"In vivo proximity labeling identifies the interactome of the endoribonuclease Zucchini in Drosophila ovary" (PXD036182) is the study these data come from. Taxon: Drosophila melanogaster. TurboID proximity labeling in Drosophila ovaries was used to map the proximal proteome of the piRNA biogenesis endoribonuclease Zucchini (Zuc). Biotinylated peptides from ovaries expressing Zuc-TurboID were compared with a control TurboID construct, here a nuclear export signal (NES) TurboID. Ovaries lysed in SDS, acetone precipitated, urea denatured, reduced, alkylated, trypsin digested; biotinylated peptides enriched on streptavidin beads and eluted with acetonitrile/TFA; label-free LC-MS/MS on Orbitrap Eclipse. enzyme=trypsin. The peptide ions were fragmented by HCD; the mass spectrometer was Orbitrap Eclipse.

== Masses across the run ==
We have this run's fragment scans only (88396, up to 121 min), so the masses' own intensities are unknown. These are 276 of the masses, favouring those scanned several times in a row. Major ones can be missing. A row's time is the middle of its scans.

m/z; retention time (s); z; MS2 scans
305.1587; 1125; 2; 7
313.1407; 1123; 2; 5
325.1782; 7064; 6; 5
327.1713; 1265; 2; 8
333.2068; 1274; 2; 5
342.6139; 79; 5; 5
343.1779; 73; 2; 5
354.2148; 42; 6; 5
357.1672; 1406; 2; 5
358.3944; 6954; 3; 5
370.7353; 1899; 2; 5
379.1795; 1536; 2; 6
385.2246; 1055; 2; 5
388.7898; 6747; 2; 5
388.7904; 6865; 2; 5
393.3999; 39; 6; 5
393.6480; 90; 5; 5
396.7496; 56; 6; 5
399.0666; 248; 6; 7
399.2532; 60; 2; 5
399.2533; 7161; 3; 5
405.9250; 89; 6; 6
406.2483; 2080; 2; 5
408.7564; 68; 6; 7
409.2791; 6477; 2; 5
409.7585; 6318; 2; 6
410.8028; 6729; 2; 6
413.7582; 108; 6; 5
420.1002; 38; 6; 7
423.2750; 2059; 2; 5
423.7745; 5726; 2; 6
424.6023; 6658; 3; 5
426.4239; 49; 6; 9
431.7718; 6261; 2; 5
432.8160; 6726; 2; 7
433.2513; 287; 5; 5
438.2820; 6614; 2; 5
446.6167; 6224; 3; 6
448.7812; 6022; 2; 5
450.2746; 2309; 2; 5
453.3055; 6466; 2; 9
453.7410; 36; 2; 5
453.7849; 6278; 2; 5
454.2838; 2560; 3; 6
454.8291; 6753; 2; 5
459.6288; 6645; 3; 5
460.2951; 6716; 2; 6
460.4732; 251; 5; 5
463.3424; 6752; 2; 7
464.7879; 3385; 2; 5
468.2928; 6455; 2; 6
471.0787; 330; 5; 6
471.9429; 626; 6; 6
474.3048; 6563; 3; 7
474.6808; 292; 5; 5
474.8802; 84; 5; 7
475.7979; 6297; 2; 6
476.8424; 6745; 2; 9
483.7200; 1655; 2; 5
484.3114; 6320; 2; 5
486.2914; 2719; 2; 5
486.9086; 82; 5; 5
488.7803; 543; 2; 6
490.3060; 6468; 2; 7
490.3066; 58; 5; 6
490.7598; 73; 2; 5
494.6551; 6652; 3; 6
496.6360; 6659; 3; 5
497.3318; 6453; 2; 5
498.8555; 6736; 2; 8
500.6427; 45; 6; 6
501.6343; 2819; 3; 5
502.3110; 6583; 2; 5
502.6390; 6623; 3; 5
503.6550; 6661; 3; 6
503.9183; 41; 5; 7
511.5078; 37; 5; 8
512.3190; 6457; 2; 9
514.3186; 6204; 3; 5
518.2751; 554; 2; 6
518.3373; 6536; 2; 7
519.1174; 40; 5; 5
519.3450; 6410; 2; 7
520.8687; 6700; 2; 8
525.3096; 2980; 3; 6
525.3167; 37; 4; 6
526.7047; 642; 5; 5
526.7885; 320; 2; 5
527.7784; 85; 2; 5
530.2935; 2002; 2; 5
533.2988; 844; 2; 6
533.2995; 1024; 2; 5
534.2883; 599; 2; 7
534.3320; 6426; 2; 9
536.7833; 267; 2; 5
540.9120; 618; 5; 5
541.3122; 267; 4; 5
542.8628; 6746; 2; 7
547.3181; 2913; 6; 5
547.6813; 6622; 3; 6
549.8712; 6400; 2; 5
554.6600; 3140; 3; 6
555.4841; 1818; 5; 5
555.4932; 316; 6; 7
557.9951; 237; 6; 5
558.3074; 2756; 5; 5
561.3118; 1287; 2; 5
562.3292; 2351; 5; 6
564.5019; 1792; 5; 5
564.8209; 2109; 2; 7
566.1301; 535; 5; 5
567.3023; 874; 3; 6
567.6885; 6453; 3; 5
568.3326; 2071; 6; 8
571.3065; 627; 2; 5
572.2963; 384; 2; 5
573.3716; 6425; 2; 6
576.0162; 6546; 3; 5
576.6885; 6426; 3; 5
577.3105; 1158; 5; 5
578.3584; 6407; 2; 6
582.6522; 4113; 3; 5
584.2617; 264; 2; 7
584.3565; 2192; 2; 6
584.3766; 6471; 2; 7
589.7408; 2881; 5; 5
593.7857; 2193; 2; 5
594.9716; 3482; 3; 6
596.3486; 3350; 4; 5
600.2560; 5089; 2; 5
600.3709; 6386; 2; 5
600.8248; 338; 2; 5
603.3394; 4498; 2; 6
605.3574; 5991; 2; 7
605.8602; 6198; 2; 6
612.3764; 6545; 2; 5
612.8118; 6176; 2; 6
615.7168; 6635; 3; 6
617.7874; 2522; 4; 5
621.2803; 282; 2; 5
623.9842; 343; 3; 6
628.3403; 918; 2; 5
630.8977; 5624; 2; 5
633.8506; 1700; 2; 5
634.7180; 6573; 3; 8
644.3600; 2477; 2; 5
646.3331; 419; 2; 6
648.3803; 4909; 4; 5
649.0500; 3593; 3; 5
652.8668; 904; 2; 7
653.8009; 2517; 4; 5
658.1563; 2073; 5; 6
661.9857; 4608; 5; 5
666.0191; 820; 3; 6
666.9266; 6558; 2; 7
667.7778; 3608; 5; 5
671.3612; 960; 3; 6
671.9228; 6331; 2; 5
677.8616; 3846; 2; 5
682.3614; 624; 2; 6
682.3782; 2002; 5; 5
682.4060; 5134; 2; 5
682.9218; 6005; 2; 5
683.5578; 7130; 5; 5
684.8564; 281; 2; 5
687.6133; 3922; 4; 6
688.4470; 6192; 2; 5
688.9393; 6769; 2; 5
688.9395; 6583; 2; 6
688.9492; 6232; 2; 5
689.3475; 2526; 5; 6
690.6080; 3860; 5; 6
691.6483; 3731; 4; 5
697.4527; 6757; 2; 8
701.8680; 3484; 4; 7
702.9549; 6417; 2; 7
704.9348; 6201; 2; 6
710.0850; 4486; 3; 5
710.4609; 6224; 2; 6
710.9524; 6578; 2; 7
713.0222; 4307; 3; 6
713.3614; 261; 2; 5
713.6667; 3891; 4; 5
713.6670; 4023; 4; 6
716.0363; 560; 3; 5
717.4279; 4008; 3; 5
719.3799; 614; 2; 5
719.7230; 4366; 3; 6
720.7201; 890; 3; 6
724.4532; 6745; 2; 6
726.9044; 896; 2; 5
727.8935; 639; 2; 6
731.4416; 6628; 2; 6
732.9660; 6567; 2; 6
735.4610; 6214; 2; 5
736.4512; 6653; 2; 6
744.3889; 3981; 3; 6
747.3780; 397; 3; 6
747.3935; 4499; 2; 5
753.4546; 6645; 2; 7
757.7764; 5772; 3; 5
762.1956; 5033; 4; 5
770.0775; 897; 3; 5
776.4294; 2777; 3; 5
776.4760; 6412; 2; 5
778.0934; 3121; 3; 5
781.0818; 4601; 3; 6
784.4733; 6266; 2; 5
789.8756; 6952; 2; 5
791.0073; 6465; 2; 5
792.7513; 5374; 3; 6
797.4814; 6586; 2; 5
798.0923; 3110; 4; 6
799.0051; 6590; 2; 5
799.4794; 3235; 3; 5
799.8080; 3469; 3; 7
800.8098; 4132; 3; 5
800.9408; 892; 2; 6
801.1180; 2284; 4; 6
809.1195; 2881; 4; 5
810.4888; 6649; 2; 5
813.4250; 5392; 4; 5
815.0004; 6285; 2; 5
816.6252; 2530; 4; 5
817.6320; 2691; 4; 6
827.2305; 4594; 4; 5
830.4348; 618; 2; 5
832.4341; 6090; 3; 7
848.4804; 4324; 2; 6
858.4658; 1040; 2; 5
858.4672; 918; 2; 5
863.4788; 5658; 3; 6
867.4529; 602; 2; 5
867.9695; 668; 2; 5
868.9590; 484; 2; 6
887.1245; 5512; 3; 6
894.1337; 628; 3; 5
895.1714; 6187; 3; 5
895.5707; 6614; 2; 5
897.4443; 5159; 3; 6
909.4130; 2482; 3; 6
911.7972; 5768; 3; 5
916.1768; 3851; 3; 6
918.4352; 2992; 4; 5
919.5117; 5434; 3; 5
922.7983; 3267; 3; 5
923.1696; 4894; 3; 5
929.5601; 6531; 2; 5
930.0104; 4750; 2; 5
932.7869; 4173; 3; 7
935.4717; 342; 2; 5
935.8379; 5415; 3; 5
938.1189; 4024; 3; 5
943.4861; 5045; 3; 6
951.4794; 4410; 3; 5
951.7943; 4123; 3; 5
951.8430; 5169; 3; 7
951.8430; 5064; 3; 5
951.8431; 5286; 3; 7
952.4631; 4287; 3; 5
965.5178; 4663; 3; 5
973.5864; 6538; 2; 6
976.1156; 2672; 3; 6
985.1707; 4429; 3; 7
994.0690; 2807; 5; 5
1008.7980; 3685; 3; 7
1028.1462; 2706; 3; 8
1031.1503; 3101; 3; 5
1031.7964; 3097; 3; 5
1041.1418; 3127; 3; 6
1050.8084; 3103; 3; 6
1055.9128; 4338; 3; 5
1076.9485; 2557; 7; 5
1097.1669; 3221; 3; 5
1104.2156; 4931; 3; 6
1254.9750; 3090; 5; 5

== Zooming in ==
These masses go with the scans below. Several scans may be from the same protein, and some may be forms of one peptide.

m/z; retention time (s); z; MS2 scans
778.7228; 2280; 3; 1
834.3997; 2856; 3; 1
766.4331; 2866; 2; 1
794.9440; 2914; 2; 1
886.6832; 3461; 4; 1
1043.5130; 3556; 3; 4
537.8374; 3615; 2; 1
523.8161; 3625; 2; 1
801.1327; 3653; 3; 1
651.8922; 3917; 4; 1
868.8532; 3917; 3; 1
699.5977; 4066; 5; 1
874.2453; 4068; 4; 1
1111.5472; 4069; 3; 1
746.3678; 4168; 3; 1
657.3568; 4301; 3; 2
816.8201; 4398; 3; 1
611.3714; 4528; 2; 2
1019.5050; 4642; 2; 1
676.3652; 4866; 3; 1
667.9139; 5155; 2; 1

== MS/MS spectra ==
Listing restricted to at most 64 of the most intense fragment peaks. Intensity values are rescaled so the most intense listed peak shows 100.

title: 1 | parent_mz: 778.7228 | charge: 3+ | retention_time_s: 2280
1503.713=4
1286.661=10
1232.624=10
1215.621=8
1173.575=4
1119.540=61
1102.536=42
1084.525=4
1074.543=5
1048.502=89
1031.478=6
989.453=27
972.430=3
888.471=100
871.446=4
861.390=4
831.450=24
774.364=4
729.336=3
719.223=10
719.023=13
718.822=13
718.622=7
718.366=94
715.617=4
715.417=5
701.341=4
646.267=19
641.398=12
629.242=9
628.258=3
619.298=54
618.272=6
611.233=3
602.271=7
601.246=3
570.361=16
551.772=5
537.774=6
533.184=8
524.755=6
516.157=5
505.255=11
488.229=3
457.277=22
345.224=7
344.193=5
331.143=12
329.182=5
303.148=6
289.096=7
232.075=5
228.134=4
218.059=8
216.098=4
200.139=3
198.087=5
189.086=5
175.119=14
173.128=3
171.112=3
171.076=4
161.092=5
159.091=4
Ions assigned: 175.119: y1 +R, 345.224: y3 +GI, 505.255: y4 +C(+57.02), 619.298: y5 +N, 718.366: y6 +V, 831.450: y7 +I, 888.471: y8 +G, 1048.502: y9 +C(+57.02), 524.755: y9 2+, 1119.540: y10 +A, 1232.624: y11 +L, 189.086: b2 +ST, 533.184: b5 +DDN, 646.267: b6 +I, 774.364: b7 +K, 861.390: b8 +S, 989.453: b10 +GA, 1102.536: b11 +L, 551.772: b11 2+, 1215.621: b12 +L, 1286.661: b13 +A, 1503.713: b15 +C(+57.02)G, 488.229: y4-NH3, 602.271: y5-NH3, 701.341: y6-NH3, 871.446: y8-NH3, 1031.478: y9-NH3, 171.076: b2-H2O, 516.157: b5-NH3, 628.258: b6-H2O, 629.242: b6-NH3, 972.430: b10-NH3, 1084.525: b11-H2O, 161.092: a2, 618.272: a6, 1074.543: a11, 171.112: int(GI), 198.087: int(SGA-H2O), 200.139: int(NI-CO), 216.098: int(SGA), 218.059: int(C(+57.02)G), 228.134: int(NI), 232.075: int(AC(+57.02)), 289.096: int(AC(+57.02)G), 329.182: int(SGAL), 331.143: int(C(+57.02)GI), 344.193: int(KSGA)
Candidate: STDDNIKSGALLAC(+57.02)GIVNC(+57.02)GIR [high]

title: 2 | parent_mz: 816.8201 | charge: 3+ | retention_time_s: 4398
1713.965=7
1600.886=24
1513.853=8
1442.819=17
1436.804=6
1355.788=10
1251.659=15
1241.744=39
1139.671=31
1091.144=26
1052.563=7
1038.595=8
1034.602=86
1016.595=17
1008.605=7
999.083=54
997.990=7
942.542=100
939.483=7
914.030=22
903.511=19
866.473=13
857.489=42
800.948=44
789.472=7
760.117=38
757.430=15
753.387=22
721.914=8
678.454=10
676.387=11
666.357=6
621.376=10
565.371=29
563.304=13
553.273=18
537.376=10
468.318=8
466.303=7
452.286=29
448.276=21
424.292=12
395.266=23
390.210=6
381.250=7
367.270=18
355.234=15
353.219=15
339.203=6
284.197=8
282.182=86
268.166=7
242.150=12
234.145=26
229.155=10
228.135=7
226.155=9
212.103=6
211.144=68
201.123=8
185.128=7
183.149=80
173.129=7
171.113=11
Ions assigned: 234.145: y2 +SK, 448.276: y4 +TL, 563.304: y5 +D, 676.387: y6 +I, 789.472: y7 +I, 903.511: y8 +N, 1016.595: y9 +L, 1241.744: y11 +PK, 621.376: y11 2+, 1355.788: y12 +N, 1442.819: y13 +S, 721.914: y13 2+, 1513.853: y14 +A, 757.430: y14 2+, 1600.886: y15 +S, 800.948: y15 2+, 1713.965: y16 +I, 857.489: y16 2+, 914.030: y17 2+ +L, 942.542: y18 2+ +G, 999.083: y19 2+ +L, 1034.602: y20 2+ +A, 1091.144: y21 2+ +L, 1139.671: y22 2+ +P, 760.117: y22 3+, 171.113: b2 +AV, 268.166: b3 +P, 381.250: b4 +L, 452.286: b5 +A, 565.371: b6 +L, 424.292: a5, 537.376: a6, 173.129: int(IS-CO), 183.149: int(PL-CO), 185.128: int(LA), 201.123: int(IS), 211.144: int(PL), 212.103: int(NP), 226.155: int(PK), 228.135: int(LN), 242.150: int(ALG), 282.182: int(PLA), 284.197: int(LGL), 355.234: int(LALG), 395.266: int(PLAL)
Candidate: AVPLALGLISASNPKLNIIDTLSK [high]

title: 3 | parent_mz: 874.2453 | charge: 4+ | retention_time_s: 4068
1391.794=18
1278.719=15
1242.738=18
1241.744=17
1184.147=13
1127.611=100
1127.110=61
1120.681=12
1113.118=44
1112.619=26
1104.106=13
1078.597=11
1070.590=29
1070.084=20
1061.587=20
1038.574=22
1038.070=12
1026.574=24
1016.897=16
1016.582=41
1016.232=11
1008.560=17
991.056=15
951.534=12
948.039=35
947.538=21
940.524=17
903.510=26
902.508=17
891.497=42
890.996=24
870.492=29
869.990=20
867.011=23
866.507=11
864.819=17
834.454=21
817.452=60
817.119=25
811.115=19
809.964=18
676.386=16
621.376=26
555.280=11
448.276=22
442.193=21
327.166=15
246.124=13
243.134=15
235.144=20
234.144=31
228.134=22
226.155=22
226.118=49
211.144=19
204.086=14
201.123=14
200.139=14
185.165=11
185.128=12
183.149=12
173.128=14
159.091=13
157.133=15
Compared with scan 2, the neutral mass is about 1045.51 Da heavier. Recurring here: that scan's y2, y4, y6, y8, y11 and y11 2+.
Ions assigned: 234.144: y2 +SK, 448.276: y4 +TL, 676.386: y6 +ID, 903.510: y8 +NI, 1241.744: y11 +PKL, 621.376: y11 2+, 834.454: b15 2+, 890.996: b16 2+ +L, 947.538: b17 2+ +I, 991.056: b18 2+ +S, 1026.574: b19 2+ +A, 1070.084: b20 2+ +S, 1127.110: b21 2+ +N, 902.508: b25 3+, 1016.232: b28 3+ +IID, 869.990: parent-NH3 4+, 891.497: b16 2+ isotope, 948.039: b17 2+ isotope, 1070.590: b20 2+ isotope, 1127.611: b21 2+ isotope, 1242.738: y11 isotope
Candidate: YC(+57.02)EPAIRRAVPLALGLISASNPKLNIIDTLSK [fairly high]

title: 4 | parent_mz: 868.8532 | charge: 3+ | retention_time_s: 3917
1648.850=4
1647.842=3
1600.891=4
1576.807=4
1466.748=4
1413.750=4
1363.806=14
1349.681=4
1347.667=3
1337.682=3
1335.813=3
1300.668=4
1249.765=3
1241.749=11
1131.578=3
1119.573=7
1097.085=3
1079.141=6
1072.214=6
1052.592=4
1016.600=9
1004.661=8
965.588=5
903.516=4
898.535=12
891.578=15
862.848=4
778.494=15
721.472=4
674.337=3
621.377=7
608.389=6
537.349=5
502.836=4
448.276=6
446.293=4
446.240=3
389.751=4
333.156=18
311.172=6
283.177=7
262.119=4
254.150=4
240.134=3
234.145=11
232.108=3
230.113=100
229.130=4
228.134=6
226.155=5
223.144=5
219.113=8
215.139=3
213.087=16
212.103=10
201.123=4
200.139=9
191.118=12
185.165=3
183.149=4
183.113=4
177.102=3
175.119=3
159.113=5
Relative to scan 2, this peptide measures about 156.10 Da heavier. The peaks in common include that scan's y2, y4, y8, y9, y11, y11 2+ and y15. Moved by the same mass: scan 2's b4 to 537.349 (b5 here), b5 to 608.389 (b6 here), b6 to 721.472 (b7 here).
Ions assigned: 234.145: y2 +SK, 448.276: y4 +TL, 903.516: y8, 1016.600: y9 +L, 1241.749: y11 +PK, 621.377: y11 2+, 1600.891: y15, 537.349: b5, 608.389: b6 +A, 721.472: b7 +L, 778.494: b8 +G, 389.751: b8 2+, 891.578: b9 +L, 446.293: b9 2+, 1004.661: b10 +I, 502.836: b10 2+, 1249.765: b13 +SAS, 1363.806: b14 +N, 1079.141: b21 2+, 1335.813: a14, 862.848: parent-H2O 3+
Candidate: RAVPLALGLISASNPKLNIIDTLSK [high]

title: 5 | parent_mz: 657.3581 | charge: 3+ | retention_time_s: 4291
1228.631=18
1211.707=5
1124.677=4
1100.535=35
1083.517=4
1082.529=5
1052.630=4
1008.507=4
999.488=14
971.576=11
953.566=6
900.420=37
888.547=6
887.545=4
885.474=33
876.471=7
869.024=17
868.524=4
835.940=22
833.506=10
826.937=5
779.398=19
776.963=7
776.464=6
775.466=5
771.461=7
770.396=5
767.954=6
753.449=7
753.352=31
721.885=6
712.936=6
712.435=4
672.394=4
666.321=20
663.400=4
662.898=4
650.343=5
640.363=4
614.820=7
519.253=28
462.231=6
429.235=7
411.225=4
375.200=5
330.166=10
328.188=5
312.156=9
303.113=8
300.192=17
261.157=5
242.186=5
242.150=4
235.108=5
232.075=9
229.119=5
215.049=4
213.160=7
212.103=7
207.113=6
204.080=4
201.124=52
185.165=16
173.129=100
Ions assigned: 261.157: y2 +NK, 375.200: y3 +N, 462.231: y4 +S, 519.253: y5 +G, 666.321: y6 +F, 753.352: y7 +S, 900.420: y8 +F, 999.488: y9 +V, 1100.535: y10 +T, 1228.631: y11 +K, 614.820: y11 2+, 721.885: y13 2+ +TL, 779.398: y14 2+ +D, 835.940: y15 2+ +I, 885.474: y16 2+ +V, 201.124: b2 +SI, 300.192: b3 +V, 971.576: b9, 1082.529: y10-H2O, 1083.517: y10-NH3, 770.396: y14-H2O 2+, 826.937: y15-H2O 2+, 876.471: y16-H2O 2+, 953.566: b9-H2O, 1052.630: b10-H2O, 173.129: a2, 185.165: int(IV-CO), 207.113: int(FS-CO), 213.160: int(IV), 229.119: int(ID), 235.108: int(FS), 242.186: int(LK), 312.156: int(IDT-H2O), 328.188: int(VID), 330.166: int(IDT), 429.235: int(VIDT)
Candidate: SIVIDTLKTVFSFGSNNK [high]

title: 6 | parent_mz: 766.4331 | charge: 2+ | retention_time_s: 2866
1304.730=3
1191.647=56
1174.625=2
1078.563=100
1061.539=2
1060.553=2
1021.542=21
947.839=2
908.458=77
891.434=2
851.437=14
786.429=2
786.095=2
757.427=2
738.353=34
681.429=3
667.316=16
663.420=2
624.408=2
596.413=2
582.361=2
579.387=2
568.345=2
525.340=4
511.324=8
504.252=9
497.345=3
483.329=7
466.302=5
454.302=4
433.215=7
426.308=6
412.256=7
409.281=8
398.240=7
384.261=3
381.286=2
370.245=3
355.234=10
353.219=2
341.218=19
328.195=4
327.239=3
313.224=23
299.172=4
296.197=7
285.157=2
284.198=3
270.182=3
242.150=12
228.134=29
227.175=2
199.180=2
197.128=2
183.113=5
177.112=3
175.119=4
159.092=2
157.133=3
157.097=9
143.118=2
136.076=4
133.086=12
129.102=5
Ions assigned: 175.119: y1 +R, 433.215: y4 +GSN, 504.252: y5 +A, 667.316: y6 +Y, 738.353: y7 +A, 851.437: y8 +I, 908.458: y9 +G, 1021.542: y10 +L, 1078.563: y11 +G, 1191.647: y12 +L, 1304.730: y13 +I, 157.097: b2 +VG, 228.134: b3 +A, 341.218: b4 +I, 454.302: b5 +L, 511.324: b6 +G, 624.408: b7 +L, 681.429: b8 +G, 891.434: y9-NH3, 1060.553: y11-H2O, 1061.539: y11-NH3, 1174.625: y12-NH3, 663.420: b8-H2O, 129.102: a2, 313.224: a4, 426.308: a5, 483.329: a6, 596.413: a7, 757.427: parent-H2O 2+, 199.180: int(IL-CO), 227.175: int(IL), 242.150: int(GAI), 284.198: int(ILG), 355.234: int(GAIL), 136.076: Y immonium
Candidate: VGAILGLGIAYAGSNR [high]

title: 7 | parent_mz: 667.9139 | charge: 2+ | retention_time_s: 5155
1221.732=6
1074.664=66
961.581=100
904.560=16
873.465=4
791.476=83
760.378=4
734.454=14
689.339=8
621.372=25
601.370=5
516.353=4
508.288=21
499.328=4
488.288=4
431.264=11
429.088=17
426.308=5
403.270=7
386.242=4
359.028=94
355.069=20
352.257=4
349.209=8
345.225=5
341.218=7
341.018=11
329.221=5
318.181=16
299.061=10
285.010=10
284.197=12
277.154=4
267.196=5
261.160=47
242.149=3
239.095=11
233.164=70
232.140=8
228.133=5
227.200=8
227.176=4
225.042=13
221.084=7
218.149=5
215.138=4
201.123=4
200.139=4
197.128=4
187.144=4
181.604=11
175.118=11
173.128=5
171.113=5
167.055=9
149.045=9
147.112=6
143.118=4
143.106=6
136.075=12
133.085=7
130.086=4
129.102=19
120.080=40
Ions assigned: 175.118: y1 +R, 232.140: y2 +G, 345.225: y3 +L, 508.288: y4 +Y, 621.372: y5 +L, 734.454: y6 +L, 791.476: y7 +G, 904.560: y8 +L, 961.581: y9 +G, 1074.664: y10 +L, 1221.732: y11 +F, 261.160: b2 +LF, 431.264: b4 +LG, 601.370: b6 +LG, 233.164: a2, 403.270: a4, 143.118: int(LG-CO), 171.113: int(LG), 227.176: int(LL), 228.133: int(GLG), 277.154: int(LY), 284.197: int(LGL), 318.181: int(FLG), 341.218: int(LGLG), 120.080: F immonium, 136.075: Y immonium
Candidate: LFLGLGLLYLGR [high]

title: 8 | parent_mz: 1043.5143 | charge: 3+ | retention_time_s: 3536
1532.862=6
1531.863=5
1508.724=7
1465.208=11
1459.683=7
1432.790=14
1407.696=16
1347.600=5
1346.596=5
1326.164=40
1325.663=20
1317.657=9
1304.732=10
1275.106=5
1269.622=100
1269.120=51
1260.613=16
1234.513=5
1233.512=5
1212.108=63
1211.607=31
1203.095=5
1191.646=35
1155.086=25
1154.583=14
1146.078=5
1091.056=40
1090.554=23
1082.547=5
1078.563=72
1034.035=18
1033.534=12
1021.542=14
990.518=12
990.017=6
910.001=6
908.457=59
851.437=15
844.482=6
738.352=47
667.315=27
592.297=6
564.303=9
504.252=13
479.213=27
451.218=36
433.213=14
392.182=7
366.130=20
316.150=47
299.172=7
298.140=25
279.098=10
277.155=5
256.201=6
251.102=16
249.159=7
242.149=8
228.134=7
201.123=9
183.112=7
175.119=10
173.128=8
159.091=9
Compared with scan 6, this peptide measures about 1596.67 Da heavier. Shared peaks include scan 6's y6, y7, y8, y9, y10, y11, y12 and y13.
Ions assigned: 175.119: y1 +R, 433.213: y4 +GSN, 504.252: y5 +A, 667.315: y6 +Y, 738.352: y7 +A, 851.437: y8 +I, 908.457: y9 +G, 1021.542: y10 +L, 1078.563: y11 +G, 1191.646: y12 +L, 1304.732: y13 +I, 1432.790: y15 +GA, 1531.863: y16 +V, 844.482: y17 2+ +R, 910.001: y18 2+ +M, 990.017: y19 2+ +C(+57.02), 1033.534: y20 2+ +S, 1090.554: y21 2+ +N, 1154.583: y22 2+ +Q, 1211.607: y23 2+ +N, 1269.120: y24 2+ +D, 1325.663: y25 2+ +I, 201.123: b2 +LS, 316.150: b3 +D, 479.213: b4 +Y, 592.297: b5 +I, 1146.078: y22-NH3 2+, 1203.095: y23-NH3 2+, 1260.613: y24-NH3 2+, 183.112: b2-H2O, 298.140: b3-H2O, 173.128: a2, 451.218: a4, 564.303: a5, 228.134: int(VGA), 242.149: int(GAI), 249.159: int(YI-CO), 251.102: int(DY-CO), 277.155: int(YI), 279.098: int(DY), 366.130: int(SDY), 392.182: int(DYI), 990.518: y19 2+ isotope, 1034.035: y20 2+ isotope, 1091.056: y21 2+ isotope, 1155.086: y22 2+ isotope, 1212.108: y23 2+ isotope, 1269.622: y24 2+ isotope, 1326.164: y25 2+ isotope, 1532.862: y16 isotope
Candidate: LSDYIDNQNSC(+57.02)MRVGAILGLGIAYAGSNR [high]

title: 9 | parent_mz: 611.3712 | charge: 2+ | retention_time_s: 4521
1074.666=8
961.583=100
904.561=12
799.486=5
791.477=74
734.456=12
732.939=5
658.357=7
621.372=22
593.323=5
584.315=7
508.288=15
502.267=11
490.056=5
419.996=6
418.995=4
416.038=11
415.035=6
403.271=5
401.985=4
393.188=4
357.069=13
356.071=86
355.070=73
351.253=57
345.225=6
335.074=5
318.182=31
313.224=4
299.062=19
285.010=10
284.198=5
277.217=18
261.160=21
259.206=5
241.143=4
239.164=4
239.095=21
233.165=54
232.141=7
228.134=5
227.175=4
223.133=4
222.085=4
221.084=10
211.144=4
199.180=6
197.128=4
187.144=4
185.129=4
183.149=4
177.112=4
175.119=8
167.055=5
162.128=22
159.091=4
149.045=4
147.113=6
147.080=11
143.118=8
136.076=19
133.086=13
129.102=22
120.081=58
Compared with scan 7, the neutral mass is about 113.09 Da lighter. Recurring here: scan 7's y3, y4, y5, y6, y7, y8, y9 and y10. Moved by the same mass: scan 7's b4 to 318.182 (b3 here).
Ions assigned: 175.119: y1 +R, 232.141: y2 +G, 345.225: y3 +L, 508.288: y4 +Y, 621.372: y5 +L, 734.456: y6 +L, 791.477: y7 +G, 904.561: y8 +L, 961.583: y9 +G, 1074.666: y10 +L, 261.160: b2 +FL, 318.182: b3 +G, 233.165: a2, 199.180: int(LL-CO), 227.175: int(LL), 228.134: int(GLG), 284.198: int(LGL), 120.081: F immonium, 136.076: Y immonium
Candidate: FLGLGLLYLGR [high]

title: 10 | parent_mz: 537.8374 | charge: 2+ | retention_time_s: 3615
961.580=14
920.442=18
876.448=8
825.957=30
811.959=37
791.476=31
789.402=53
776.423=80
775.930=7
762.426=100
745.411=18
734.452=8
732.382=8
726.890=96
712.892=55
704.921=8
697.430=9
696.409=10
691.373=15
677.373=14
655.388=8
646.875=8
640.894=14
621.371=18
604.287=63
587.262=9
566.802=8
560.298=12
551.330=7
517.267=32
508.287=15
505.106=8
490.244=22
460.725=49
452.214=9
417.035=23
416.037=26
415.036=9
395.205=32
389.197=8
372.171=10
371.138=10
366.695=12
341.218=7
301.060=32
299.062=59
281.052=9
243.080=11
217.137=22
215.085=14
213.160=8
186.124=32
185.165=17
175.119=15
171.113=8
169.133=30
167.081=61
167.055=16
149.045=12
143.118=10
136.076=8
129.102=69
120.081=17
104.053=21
Against scan 9, this peptide measures about 147.07 Da lighter. Shared peaks include scan 9's y1, y4, y5, y6, y7 and y9. Shifted by that mass: scan 9's b3 to 171.113 (b2 here).
Ions assigned: 175.119: y1 +R, 508.287: y4 +YLG, 621.371: y5 +L, 734.452: y6 +L, 791.476: y7 +G, 961.580: y9 +GL, 171.113: b2 +LG, 341.218: b4 +LG, 143.118: a2, 136.076: Y immonium
Candidate: LGLGLLYLGR [fairly high]

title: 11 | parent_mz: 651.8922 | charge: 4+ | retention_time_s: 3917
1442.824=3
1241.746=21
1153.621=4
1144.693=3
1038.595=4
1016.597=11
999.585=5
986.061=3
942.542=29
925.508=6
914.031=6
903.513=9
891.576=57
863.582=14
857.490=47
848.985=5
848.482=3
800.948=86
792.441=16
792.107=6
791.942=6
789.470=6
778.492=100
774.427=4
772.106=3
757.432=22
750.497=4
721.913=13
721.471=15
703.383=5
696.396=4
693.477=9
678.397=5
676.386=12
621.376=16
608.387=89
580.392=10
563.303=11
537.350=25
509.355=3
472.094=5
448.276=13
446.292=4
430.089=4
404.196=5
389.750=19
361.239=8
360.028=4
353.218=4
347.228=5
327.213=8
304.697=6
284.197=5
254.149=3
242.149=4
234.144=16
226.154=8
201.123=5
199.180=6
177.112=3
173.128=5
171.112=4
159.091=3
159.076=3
Same neutral mass as scan 4, at another charge and at about the same time. Shared peaks include that scan's b9, b9 2+, y2, y4, y8, y9, y11 and y11 2+.
Ions assigned: 234.144: y2 +SK, 347.228: y3 +L, 448.276: y4 +T, 563.303: y5 +D, 676.386: y6 +I, 789.470: y7 +I, 903.513: y8 +N, 1016.597: y9 +L, 1144.693: y10 +K, 1241.746: y11 +P, 621.376: y11 2+, 678.397: y12 2+ +N, 1442.824: y13 +S, 721.913: y13 2+, 757.432: y14 2+ +A, 800.948: y15 2+ +S, 857.490: y16 2+ +I, 914.031: y17 2+ +L, 942.542: y18 2+ +G, 327.213: b3 +RAV, 537.350: b5 +PL, 608.387: b6 +A, 304.697: b6 2+, 721.471: b7 +L, 361.239: b7 2+, 778.492: b8 +G, 389.750: b8 2+, 891.576: b9 +L, 446.292: b9 2+, 791.942: y15-H2O 2+, 792.441: y15-NH3 2+, 848.482: y16-H2O 2+, 848.985: y16-NH3 2+, 509.355: a5, 580.392: a6, 693.477: a7, 750.497: a8, 863.582: a9, 159.076: int(SA), 171.112: int(AV), 173.128: int(IS-CO), 201.123: int(IS), 226.154: int(PK), 242.149: int(ALG), 284.197: int(LGL)
Candidate: RAVPLALGLISASNPKLNIIDTLSK [high]

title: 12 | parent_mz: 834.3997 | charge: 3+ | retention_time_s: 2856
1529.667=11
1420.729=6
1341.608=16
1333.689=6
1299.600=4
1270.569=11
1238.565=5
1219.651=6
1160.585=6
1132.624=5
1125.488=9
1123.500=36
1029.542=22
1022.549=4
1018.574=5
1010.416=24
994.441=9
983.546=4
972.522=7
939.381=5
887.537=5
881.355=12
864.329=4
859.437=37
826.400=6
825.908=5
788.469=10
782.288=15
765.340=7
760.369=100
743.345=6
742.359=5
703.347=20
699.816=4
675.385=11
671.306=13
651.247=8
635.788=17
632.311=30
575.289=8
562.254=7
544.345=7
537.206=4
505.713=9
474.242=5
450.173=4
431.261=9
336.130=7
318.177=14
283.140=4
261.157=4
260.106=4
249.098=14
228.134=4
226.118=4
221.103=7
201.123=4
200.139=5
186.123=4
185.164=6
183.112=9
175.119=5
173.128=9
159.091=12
Ions assigned: 175.119: y1 +R, 474.242: y4 +NNA, 575.289: y5 +T, 632.311: y6 +G, 703.347: y7 +A, 760.369: y8 +G, 859.437: y9 +V, 972.522: y10 +L, 1029.542: y11 +G, 1160.585: y12 +M, 939.381: b9, 1010.416: b10 +A, 505.713: b10 2+, 1123.500: b11 +I, 562.254: b11 2+, 1270.569: b12 +F, 635.788: b12 2+, 1341.608: b13 +A, 671.306: b13 2+, 1529.667: b15 +MG, 765.340: b15 2+, 742.359: y8-H2O, 743.345: y8-NH3, 228.134: int(VGA), 260.106: int(AMG)
Candidate: DSDAEVAHNAIFAMGLVGAGTNNAR [high]

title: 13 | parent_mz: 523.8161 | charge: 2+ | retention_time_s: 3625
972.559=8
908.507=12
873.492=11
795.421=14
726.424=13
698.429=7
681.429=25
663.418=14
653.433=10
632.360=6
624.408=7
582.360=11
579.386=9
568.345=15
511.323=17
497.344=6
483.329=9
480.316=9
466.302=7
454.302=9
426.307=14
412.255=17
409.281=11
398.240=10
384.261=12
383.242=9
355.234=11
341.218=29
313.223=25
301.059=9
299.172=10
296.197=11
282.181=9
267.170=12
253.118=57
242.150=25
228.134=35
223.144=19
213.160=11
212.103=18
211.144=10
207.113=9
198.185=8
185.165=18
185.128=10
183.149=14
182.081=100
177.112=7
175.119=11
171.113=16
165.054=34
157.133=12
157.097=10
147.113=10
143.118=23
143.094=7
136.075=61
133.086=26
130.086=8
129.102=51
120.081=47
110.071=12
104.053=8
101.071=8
Against scan 6, this peptide measures about 485.23 Da lighter. Recurring here: scan 6's b2, b3, b4, b5, b6, b7 and b8. Shifted by that mass: scan 6's y6 to 182.081 (y1 here), y7 to 253.118 (y2 here).
Ions assigned: 182.081: y1 +Y, 253.118: y2 +A, 157.097: b2 +VG, 228.134: b3 +A, 341.218: b4 +I, 454.302: b5 +L, 511.323: b6 +G, 624.408: b7 +L, 681.429: b8 +G, 663.418: b8-H2O, 129.102: a2, 313.223: a4, 426.307: a5, 483.329: a6, 653.433: a8, 242.150: int(GAI), 355.234: int(GAIL), 136.075: Y immonium
Candidate: VGAILGLGIAY [high]

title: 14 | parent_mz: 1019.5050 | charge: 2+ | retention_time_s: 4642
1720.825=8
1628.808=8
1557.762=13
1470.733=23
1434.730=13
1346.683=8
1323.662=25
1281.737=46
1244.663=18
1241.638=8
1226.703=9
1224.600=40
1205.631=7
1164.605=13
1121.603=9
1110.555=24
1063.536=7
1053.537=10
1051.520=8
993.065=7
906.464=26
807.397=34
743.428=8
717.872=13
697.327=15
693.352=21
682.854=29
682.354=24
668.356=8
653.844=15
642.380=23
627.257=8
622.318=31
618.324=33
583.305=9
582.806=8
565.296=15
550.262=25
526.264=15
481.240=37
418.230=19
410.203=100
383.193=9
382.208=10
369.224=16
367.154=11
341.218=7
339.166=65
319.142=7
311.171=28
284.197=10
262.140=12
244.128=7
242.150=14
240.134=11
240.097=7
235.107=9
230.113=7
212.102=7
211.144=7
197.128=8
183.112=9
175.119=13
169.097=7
Ions assigned: 262.140: y2 +DK, 418.230: y4 +GV, 565.296: y5 +F, 622.318: y6 +G, 693.352: y7 +A, 807.397: y8 +N, 906.464: y9 +V, 1053.537: y10 +F, 1110.555: y11 +G, 1224.600: y12 +N, 1323.662: y13 +V, 1470.733: y14 +F, 1557.762: y15 +S, 1628.808: y16 +A, 339.166: b3 +(-17.03)-QNL, 410.203: b4 +A, 481.240: b5 +A, 244.128: y2-H2O, 550.262: b6-H2O, 697.327: b7-H2O, 311.171: a3, 382.208: a4, 212.102: int(AAS-H2O), 230.113: int(AAS), 235.107: int(SF), 319.142: int(NGF)
Candidate: (-17.03)-QNLAASFVNGFVNAGFGVDK [high]

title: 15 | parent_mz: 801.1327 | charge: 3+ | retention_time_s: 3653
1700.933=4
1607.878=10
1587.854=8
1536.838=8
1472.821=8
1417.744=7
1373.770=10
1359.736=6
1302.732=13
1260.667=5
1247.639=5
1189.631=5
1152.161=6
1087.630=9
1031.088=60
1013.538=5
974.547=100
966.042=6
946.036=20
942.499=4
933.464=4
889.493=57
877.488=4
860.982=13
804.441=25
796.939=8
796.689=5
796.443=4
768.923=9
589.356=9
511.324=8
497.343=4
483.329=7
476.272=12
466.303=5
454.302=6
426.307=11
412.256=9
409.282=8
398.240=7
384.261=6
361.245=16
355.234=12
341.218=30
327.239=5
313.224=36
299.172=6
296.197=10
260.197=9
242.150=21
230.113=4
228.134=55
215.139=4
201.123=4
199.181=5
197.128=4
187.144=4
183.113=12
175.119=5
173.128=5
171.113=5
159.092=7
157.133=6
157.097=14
Relative to scan 6, the neutral mass is about 869.52 Da heavier. Shared peaks include scan 6's b2, b3, b4, b5 and b6. Shifted by that mass: scan 6's y4 to 1302.732 (y12 here), y5 to 1373.770 (y13 here), y6 to 1536.838 (y14 here), y7 to 1607.878 (y15 here).
Ions assigned: 260.197: y2 +LK, 361.245: y3 +T, 476.272: y4 +D, 589.356: y5 +I, 1302.732: y12, 1373.770: y13 +A, 1536.838: y14 +Y, 768.923: y14 2+, 1607.878: y15 +A, 804.441: y15 2+, 860.982: y16 2+ +I, 889.493: y17 2+ +G, 946.036: y18 2+ +L, 974.547: y19 2+ +G, 1031.088: y20 2+ +L, 1087.630: y21 2+ +I, 157.097: b2 +VG, 228.134: b3 +A, 341.218: b4 +I, 454.302: b5 +L, 511.324: b6 +G, 966.042: y19-NH3 2+, 313.224: a4, 426.307: a5, 483.329: a6, 171.113: int(LG), 173.128: int(SI-CO), 183.113: int(SI-H2O), 187.144: int(TL-CO), 197.128: int(TL-H2O), 201.123: int(SI), 215.139: int(TL), 242.150: int(GAI), 355.234: int(GAIL)
Candidate: VGAILGLGIAYAGSNRSIVIDTLK [high]

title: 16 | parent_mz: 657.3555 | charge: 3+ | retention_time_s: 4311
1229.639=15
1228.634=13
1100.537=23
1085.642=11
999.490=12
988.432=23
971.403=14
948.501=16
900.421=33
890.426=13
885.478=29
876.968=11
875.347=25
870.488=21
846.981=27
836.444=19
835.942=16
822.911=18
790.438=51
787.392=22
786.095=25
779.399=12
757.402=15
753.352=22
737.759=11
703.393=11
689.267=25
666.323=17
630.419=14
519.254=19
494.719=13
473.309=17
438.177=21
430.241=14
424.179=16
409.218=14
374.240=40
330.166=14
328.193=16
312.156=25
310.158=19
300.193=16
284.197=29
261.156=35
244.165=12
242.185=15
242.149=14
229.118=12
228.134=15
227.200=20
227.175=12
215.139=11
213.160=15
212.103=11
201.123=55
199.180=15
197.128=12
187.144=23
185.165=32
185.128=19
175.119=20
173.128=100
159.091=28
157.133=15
The same precursor as scan 5 and at about the same time. Recurring here: scan 5's y7, y8, y9, y10, y11, y14 2+, y15 2+ and y16 2+.
Ions assigned: 261.156: y2 +NK, 519.254: y5 +GSN, 666.323: y6 +F, 753.352: y7 +S, 900.421: y8 +F, 999.490: y9 +V, 1100.537: y10 +T, 1228.634: y11 +K, 779.399: y14 2+ +DTL, 835.942: y15 2+ +I, 885.478: y16 2+ +V, 201.123: b2 +SI, 300.193: b3 +V, 876.968: y16-NH3 2+, 173.128: a2, 312.156: int(IDT-H2O), 330.166: int(IDT), 836.444: y15 2+ isotope, 1229.639: y11 isotope
Candidate: SIVIDTLKTVFSFGSNNK [high]

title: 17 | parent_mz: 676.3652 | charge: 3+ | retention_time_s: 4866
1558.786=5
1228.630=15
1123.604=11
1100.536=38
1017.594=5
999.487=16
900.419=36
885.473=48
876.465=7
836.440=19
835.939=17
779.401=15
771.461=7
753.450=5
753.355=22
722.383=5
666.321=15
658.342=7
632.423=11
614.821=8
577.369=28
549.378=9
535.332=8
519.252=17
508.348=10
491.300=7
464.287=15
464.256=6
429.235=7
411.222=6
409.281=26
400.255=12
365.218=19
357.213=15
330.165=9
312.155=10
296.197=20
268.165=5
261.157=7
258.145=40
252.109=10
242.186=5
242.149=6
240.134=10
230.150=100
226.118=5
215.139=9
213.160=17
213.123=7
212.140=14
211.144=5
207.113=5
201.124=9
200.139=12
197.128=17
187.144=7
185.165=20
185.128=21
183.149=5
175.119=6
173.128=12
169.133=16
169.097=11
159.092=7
Against scan 5, this peptide measures about 57.02 Da heavier. Shared peaks include scan 5's y8, y9, y10, y11, y11 2+, y14 2+, y15 2+ and y16 2+. Shifted by that mass: that scan's b2 to 258.145, b3 to 357.213.
Ions assigned: 261.157: y2 +NK, 519.252: y5 +GSN, 666.321: y6 +F, 753.355: y7 +S, 900.419: y8 +F, 999.487: y9 +V, 1100.536: y10 +T, 1228.630: y11 +K, 614.821: y11 2+, 779.401: y14 2+ +DTL, 835.939: y15 2+ +I, 885.473: y16 2+ +V, 258.145: b2 +(+57.02)-SI, 357.213: b3 +V, 876.465: y16-H2O 2+, 240.134: b2-H2O, 230.150: a2, 173.128: int(TV-CO), 185.165: int(IV-CO), 187.144: int(TL-CO), 197.128: int(TL-H2O), 201.124: int(TV), 213.160: int(IV), 215.139: int(TL), 242.186: int(LK), 312.155: int(IDT-H2O), 330.165: int(IDT), 429.235: int(VIDT), 836.440: y15 2+ isotope
Candidate: (+57.02)-SIVIDTLKTVFSFGSNNK [medium]

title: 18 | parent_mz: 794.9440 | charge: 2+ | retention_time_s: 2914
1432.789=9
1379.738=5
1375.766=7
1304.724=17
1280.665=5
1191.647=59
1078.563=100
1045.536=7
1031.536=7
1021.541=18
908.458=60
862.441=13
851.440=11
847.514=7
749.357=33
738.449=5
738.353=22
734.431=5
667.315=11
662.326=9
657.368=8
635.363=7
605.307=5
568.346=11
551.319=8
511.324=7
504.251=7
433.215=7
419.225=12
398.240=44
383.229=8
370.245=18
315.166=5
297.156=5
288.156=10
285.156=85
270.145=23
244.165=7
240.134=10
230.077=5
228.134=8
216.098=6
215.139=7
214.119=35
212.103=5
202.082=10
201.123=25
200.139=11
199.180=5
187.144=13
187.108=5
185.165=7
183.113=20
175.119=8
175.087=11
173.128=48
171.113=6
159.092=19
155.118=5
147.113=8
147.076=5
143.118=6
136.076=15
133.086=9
Against scan 6, this peptide measures about 57.02 Da heavier. The peaks in common include scan 6's y6, y7, y8, y9, y10, y11, y12 and y13. Moved by the same mass: that scan's b2 to 214.119, b3 to 285.156, b4 to 398.240, b5 to 511.324, b6 to 568.346.
Ions assigned: 175.119: y1 +R, 433.215: y4 +GSN, 504.251: y5 +A, 667.315: y6 +Y, 738.353: y7 +A, 851.440: y8 +I, 908.458: y9 +G, 1021.541: y10 +L, 1078.563: y11 +G, 1191.647: y12 +L, 1304.724: y13 +I, 1375.766: y14 +A, 1432.789: y15 +G, 214.119: b2 +(+57.02)-VG, 285.156: b3 +A, 398.240: b4 +I, 511.324: b5 +L, 568.346: b6 +G, 738.449: b8 +LG, 370.245: a4, 143.118: int(LG-CO), 171.113: int(LG), 202.082: int(SN), 216.098: int(AGS), 228.134: int(GLG), 419.225: int(IAYA), 136.076: Y immonium
Candidate: (+57.02)-VGAILGLGIAYAGSNR [fairly high]

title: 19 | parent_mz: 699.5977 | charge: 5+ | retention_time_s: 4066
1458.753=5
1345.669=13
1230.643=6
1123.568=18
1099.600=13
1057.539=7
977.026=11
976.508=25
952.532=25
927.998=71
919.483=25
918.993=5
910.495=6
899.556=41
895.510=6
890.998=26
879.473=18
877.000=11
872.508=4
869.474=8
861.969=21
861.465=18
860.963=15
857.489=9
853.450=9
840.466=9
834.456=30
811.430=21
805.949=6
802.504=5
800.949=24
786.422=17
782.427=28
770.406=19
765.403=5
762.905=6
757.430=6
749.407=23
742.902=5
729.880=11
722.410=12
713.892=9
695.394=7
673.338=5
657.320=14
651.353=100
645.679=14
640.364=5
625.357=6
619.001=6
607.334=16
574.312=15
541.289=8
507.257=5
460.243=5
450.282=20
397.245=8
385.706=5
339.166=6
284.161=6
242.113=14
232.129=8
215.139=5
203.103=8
Against scan 11, the neutral mass is about 889.41 Da heavier. Shared peaks include scan 11's y14 2+, y15 2+ and y16 2+. Moved by the same mass, divided by the ion's charge: that scan's b6 2+ to 749.407 (b13 2+ here), b7 2+ to 805.949 (b14 2+ here), b8 2+ to 834.456 (b15 2+ here), b9 2+ to 890.998 (b16 2+ here).
Ions assigned: 757.430: y14 2+, 800.949: y15 2+ +S, 857.489: y16 2+ +I, 713.892: b12 2+, 749.407: b13 2+ +A, 805.949: b14 2+ +L, 834.456: b15 2+ +G, 890.998: b16 2+ +L
Candidate: YC(+57.02)EPAIRRAVPLALGLISASNPKLNIIDTLSK [low]

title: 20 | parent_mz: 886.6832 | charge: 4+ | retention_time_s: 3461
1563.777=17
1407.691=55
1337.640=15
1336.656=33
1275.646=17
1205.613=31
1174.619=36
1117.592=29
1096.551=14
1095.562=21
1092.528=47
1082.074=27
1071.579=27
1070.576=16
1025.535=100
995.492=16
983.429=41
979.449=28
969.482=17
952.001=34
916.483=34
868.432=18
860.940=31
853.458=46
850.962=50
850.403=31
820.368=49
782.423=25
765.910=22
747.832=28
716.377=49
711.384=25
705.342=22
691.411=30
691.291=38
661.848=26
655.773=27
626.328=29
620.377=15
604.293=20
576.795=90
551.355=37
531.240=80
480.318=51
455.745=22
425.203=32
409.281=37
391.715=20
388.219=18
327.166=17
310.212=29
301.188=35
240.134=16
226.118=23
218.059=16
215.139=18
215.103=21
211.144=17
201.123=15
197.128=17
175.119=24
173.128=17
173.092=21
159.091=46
Ions assigned: 175.119: y1 +R, 716.377: y14 2+, 765.910: y15 2+ +V, 850.962: y17 2+ +GL, 916.483: y18 2+ +M, 952.001: y19 2+ +A, 1025.535: y20 2+ +F, 1082.074: y21 2+ +I, 1117.592: y22 2+ +A, 1174.619: y23 2+ +N, 655.773: b12 2+, 691.291: b13 2+ +A, 747.832: b14 2+ +I
Candidate: FSHDSDAEVAHNAIFAMGLVGAGTNNARLASMLR [fairly high]

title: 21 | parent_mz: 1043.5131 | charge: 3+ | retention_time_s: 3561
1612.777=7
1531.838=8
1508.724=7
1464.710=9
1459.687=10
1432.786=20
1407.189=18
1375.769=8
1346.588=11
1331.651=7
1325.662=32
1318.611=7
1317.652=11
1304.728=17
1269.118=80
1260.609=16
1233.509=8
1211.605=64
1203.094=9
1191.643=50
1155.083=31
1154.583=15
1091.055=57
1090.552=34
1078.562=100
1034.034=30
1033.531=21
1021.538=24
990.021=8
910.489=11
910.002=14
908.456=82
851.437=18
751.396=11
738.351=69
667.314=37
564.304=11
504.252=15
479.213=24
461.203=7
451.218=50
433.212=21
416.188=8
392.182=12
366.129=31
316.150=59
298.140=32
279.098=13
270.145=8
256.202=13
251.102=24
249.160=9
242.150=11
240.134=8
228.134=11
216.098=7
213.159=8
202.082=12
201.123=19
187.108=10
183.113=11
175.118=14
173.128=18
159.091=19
The same precursor as scan 8 and at about the same time. Shared peaks include that scan's y18 2+, y19 2+, y20 2+, y21 2+, y22 2+, y23 2+, y24 2+ and y25 2+.
Ions assigned: 175.118: y1 +R, 433.212: y4 +GSN, 504.252: y5 +A, 667.314: y6 +Y, 738.351: y7 +A, 851.437: y8 +I, 908.456: y9 +G, 1021.538: y10 +L, 1078.562: y11 +G, 1191.643: y12 +L, 1304.728: y13 +I, 1375.769: y14 +A, 1432.786: y15 +G, 910.002: y18 2+ +MRV, 990.021: y19 2+ +C(+57.02), 1033.531: y20 2+ +S, 1090.552: y21 2+ +N, 1154.583: y22 2+ +Q, 1211.605: y23 2+ +N, 1269.118: y24 2+ +D, 1325.662: y25 2+ +I, 1407.189: y26 2+ +Y, 1464.710: y27 2+ +D, 201.123: b2 +LS, 316.150: b3 +D, 479.213: b4 +Y, 416.188: y4-NH3, 1203.094: y23-NH3 2+, 1260.609: y24-NH3 2+, 183.113: b2-H2O, 298.140: b3-H2O, 461.203: b4-H2O, 173.128: a2, 451.218: a4, 202.082: int(NS), 216.098: int(AGS), 228.134: int(VGA), 242.150: int(GAI), 251.102: int(DY-CO), 279.098: int(DY), 366.129: int(SDY), 392.182: int(DYI), 1034.034: y20 2+ isotope, 1091.055: y21 2+ isotope, 1155.083: y22 2+ isotope
Candidate: LSDYIDNQNSC(+57.02)MRVGAILGLGIAYAGSNR [high]

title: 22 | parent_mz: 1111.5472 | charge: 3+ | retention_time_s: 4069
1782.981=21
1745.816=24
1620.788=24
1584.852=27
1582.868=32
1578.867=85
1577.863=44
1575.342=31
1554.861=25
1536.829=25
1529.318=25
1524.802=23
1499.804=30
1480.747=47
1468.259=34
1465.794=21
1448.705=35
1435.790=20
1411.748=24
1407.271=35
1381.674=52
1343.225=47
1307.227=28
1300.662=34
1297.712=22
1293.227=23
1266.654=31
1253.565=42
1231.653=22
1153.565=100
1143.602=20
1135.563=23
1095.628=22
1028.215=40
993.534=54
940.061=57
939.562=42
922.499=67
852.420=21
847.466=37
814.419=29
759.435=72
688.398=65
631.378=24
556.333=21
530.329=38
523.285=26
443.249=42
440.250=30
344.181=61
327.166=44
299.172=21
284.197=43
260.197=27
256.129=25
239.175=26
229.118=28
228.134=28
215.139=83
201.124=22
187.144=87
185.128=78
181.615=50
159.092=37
Ions assigned: 260.197: y2 +LK, 530.329: y5 +GNV, 631.378: y6 +T, 688.398: y7 +G, 759.435: y8 +A, 922.499: y9 +Y, 993.534: y10 +A, 1153.565: y11 +C(+57.02), 1266.654: y12 +I, 1381.674: y13 +D, 1480.747: y14 +V, 215.139: b2 +TL, 344.181: b3 +E, 443.249: b4 +V, 556.333: b5 +L, 814.419: b7 +EE, 1448.705: b12, 1620.788: b14 +AT, 1135.563: y11-H2O, 852.420: b15-H2O 2+, 187.144: a2, 201.124: int(EV-CO), 229.118: int(EV)
Candidate: TLEVLEEPYRSMATTMVDIC(+57.02)AYAGTGNVLK [high]

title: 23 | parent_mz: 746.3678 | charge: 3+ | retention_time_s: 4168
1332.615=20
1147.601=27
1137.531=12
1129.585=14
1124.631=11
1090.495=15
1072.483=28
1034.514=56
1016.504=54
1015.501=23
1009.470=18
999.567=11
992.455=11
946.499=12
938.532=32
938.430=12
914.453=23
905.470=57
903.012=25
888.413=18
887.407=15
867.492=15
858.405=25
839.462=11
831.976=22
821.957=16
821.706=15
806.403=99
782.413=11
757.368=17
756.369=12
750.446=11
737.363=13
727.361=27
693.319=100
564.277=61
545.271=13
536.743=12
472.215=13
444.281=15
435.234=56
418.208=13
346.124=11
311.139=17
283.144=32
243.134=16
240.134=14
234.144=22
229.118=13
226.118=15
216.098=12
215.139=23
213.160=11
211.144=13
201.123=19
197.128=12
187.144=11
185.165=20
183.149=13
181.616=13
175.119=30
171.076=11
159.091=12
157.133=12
Ions assigned: 175.119: y1 +R, 435.234: y3 +PY, 564.277: y4 +E, 693.319: y5 +E, 806.403: y6 +L, 905.470: y7 +V, 1034.514: y8 +E, 1147.601: y9 +L, 240.134: b2 +(-17.03)-QK, 727.361: b7, 858.405: b8 +M, 1090.495: b10 +MT, 1332.615: b12 +LE, 418.208: y3-NH3, 1016.504: y8-H2O, 1129.585: y9-H2O, 1072.483: b10-H2O, 536.743: b10-H2O 2+, 185.165: int(VL-CO), 187.144: int(TL-CO), 197.128: int(TL-H2O), 201.123: int(EV-CO), 213.160: int(VL), 215.139: int(TL), 229.118: int(EV), 243.134: int(LE)
Candidate: (-17.03)-QKSTEAVMMTLEVLEEPYR [high]

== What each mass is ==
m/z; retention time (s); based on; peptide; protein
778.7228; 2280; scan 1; STDDNIKSGALLAC(+57.02)GIVNC(+57.02)GIR; Rpn1
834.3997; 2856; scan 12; DSDAEVAHNAIFAMGLVGAGTNNAR; Rpn1
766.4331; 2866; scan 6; VGAILGLGIAYAGSNR; Rpn1
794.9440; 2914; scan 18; (+57.02)-VGAILGLGIAYAGSNR; Rpn1
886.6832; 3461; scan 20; FSHDSDAEVAHNAIFAMGLVGAGTNNARLASMLR; Rpn1
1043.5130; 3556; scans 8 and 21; LSDYIDNQNSC(+57.02)MRVGAILGLGIAYAGSNR; Rpn1
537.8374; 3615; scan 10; LGLGLLYLGR; Rpn1
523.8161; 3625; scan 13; VGAILGLGIAY; Rpn1
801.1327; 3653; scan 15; VGAILGLGIAYAGSNRSIVIDTLK; Rpn1
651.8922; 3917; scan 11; RAVPLALGLISASNPKLNIIDTLSK; Rpn1
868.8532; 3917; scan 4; RAVPLALGLISASNPKLNIIDTLSK; Rpn1
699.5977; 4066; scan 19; YC(+57.02)EPAIRRAVPLALGLISASNPKLNIIDTLSK (uncertain); Rpn1, if the peptide is right
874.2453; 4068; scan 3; YC(+57.02)EPAIRRAVPLALGLISASNPKLNIIDTLSK; Rpn1
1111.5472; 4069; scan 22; TLEVLEEPYRSMATTMVDIC(+57.02)AYAGTGNVLK; Rpn1
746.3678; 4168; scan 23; (-17.03)-QKSTEAVMMTLEVLEEPYR; Rpn1
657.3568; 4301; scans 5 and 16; SIVIDTLKTVFSFGSNNK; Rpn1
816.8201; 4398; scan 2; AVPLALGLISASNPKLNIIDTLSK; Rpn1
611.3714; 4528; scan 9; FLGLGLLYLGR; Rpn1
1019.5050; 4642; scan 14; (-17.03)-QNLAASFVNGFVNAGFGVDK; Rpn1
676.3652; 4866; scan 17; (+57.02)-SIVIDTLKTVFSFGSNNK (uncertain); Rpn1, if the peptide is right
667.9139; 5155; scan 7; LFLGLGLLYLGR; Rpn1

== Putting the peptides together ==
- Scans 1, 2, 3, 4, 5, 6, 7, 8, 9, 10, 11, 12, 13, 14, 15, 16, 18, 20, 21, 22 and 23: 17 peptides of 26S proteasome non-ATPase regulatory subunit 2 (Rpn1, Q9VW54). These scans cover residues 366-385, 431-452, 462-508, 559-609 and 692-757 of its 919 residues. Scans 17 and 19 may belong here too.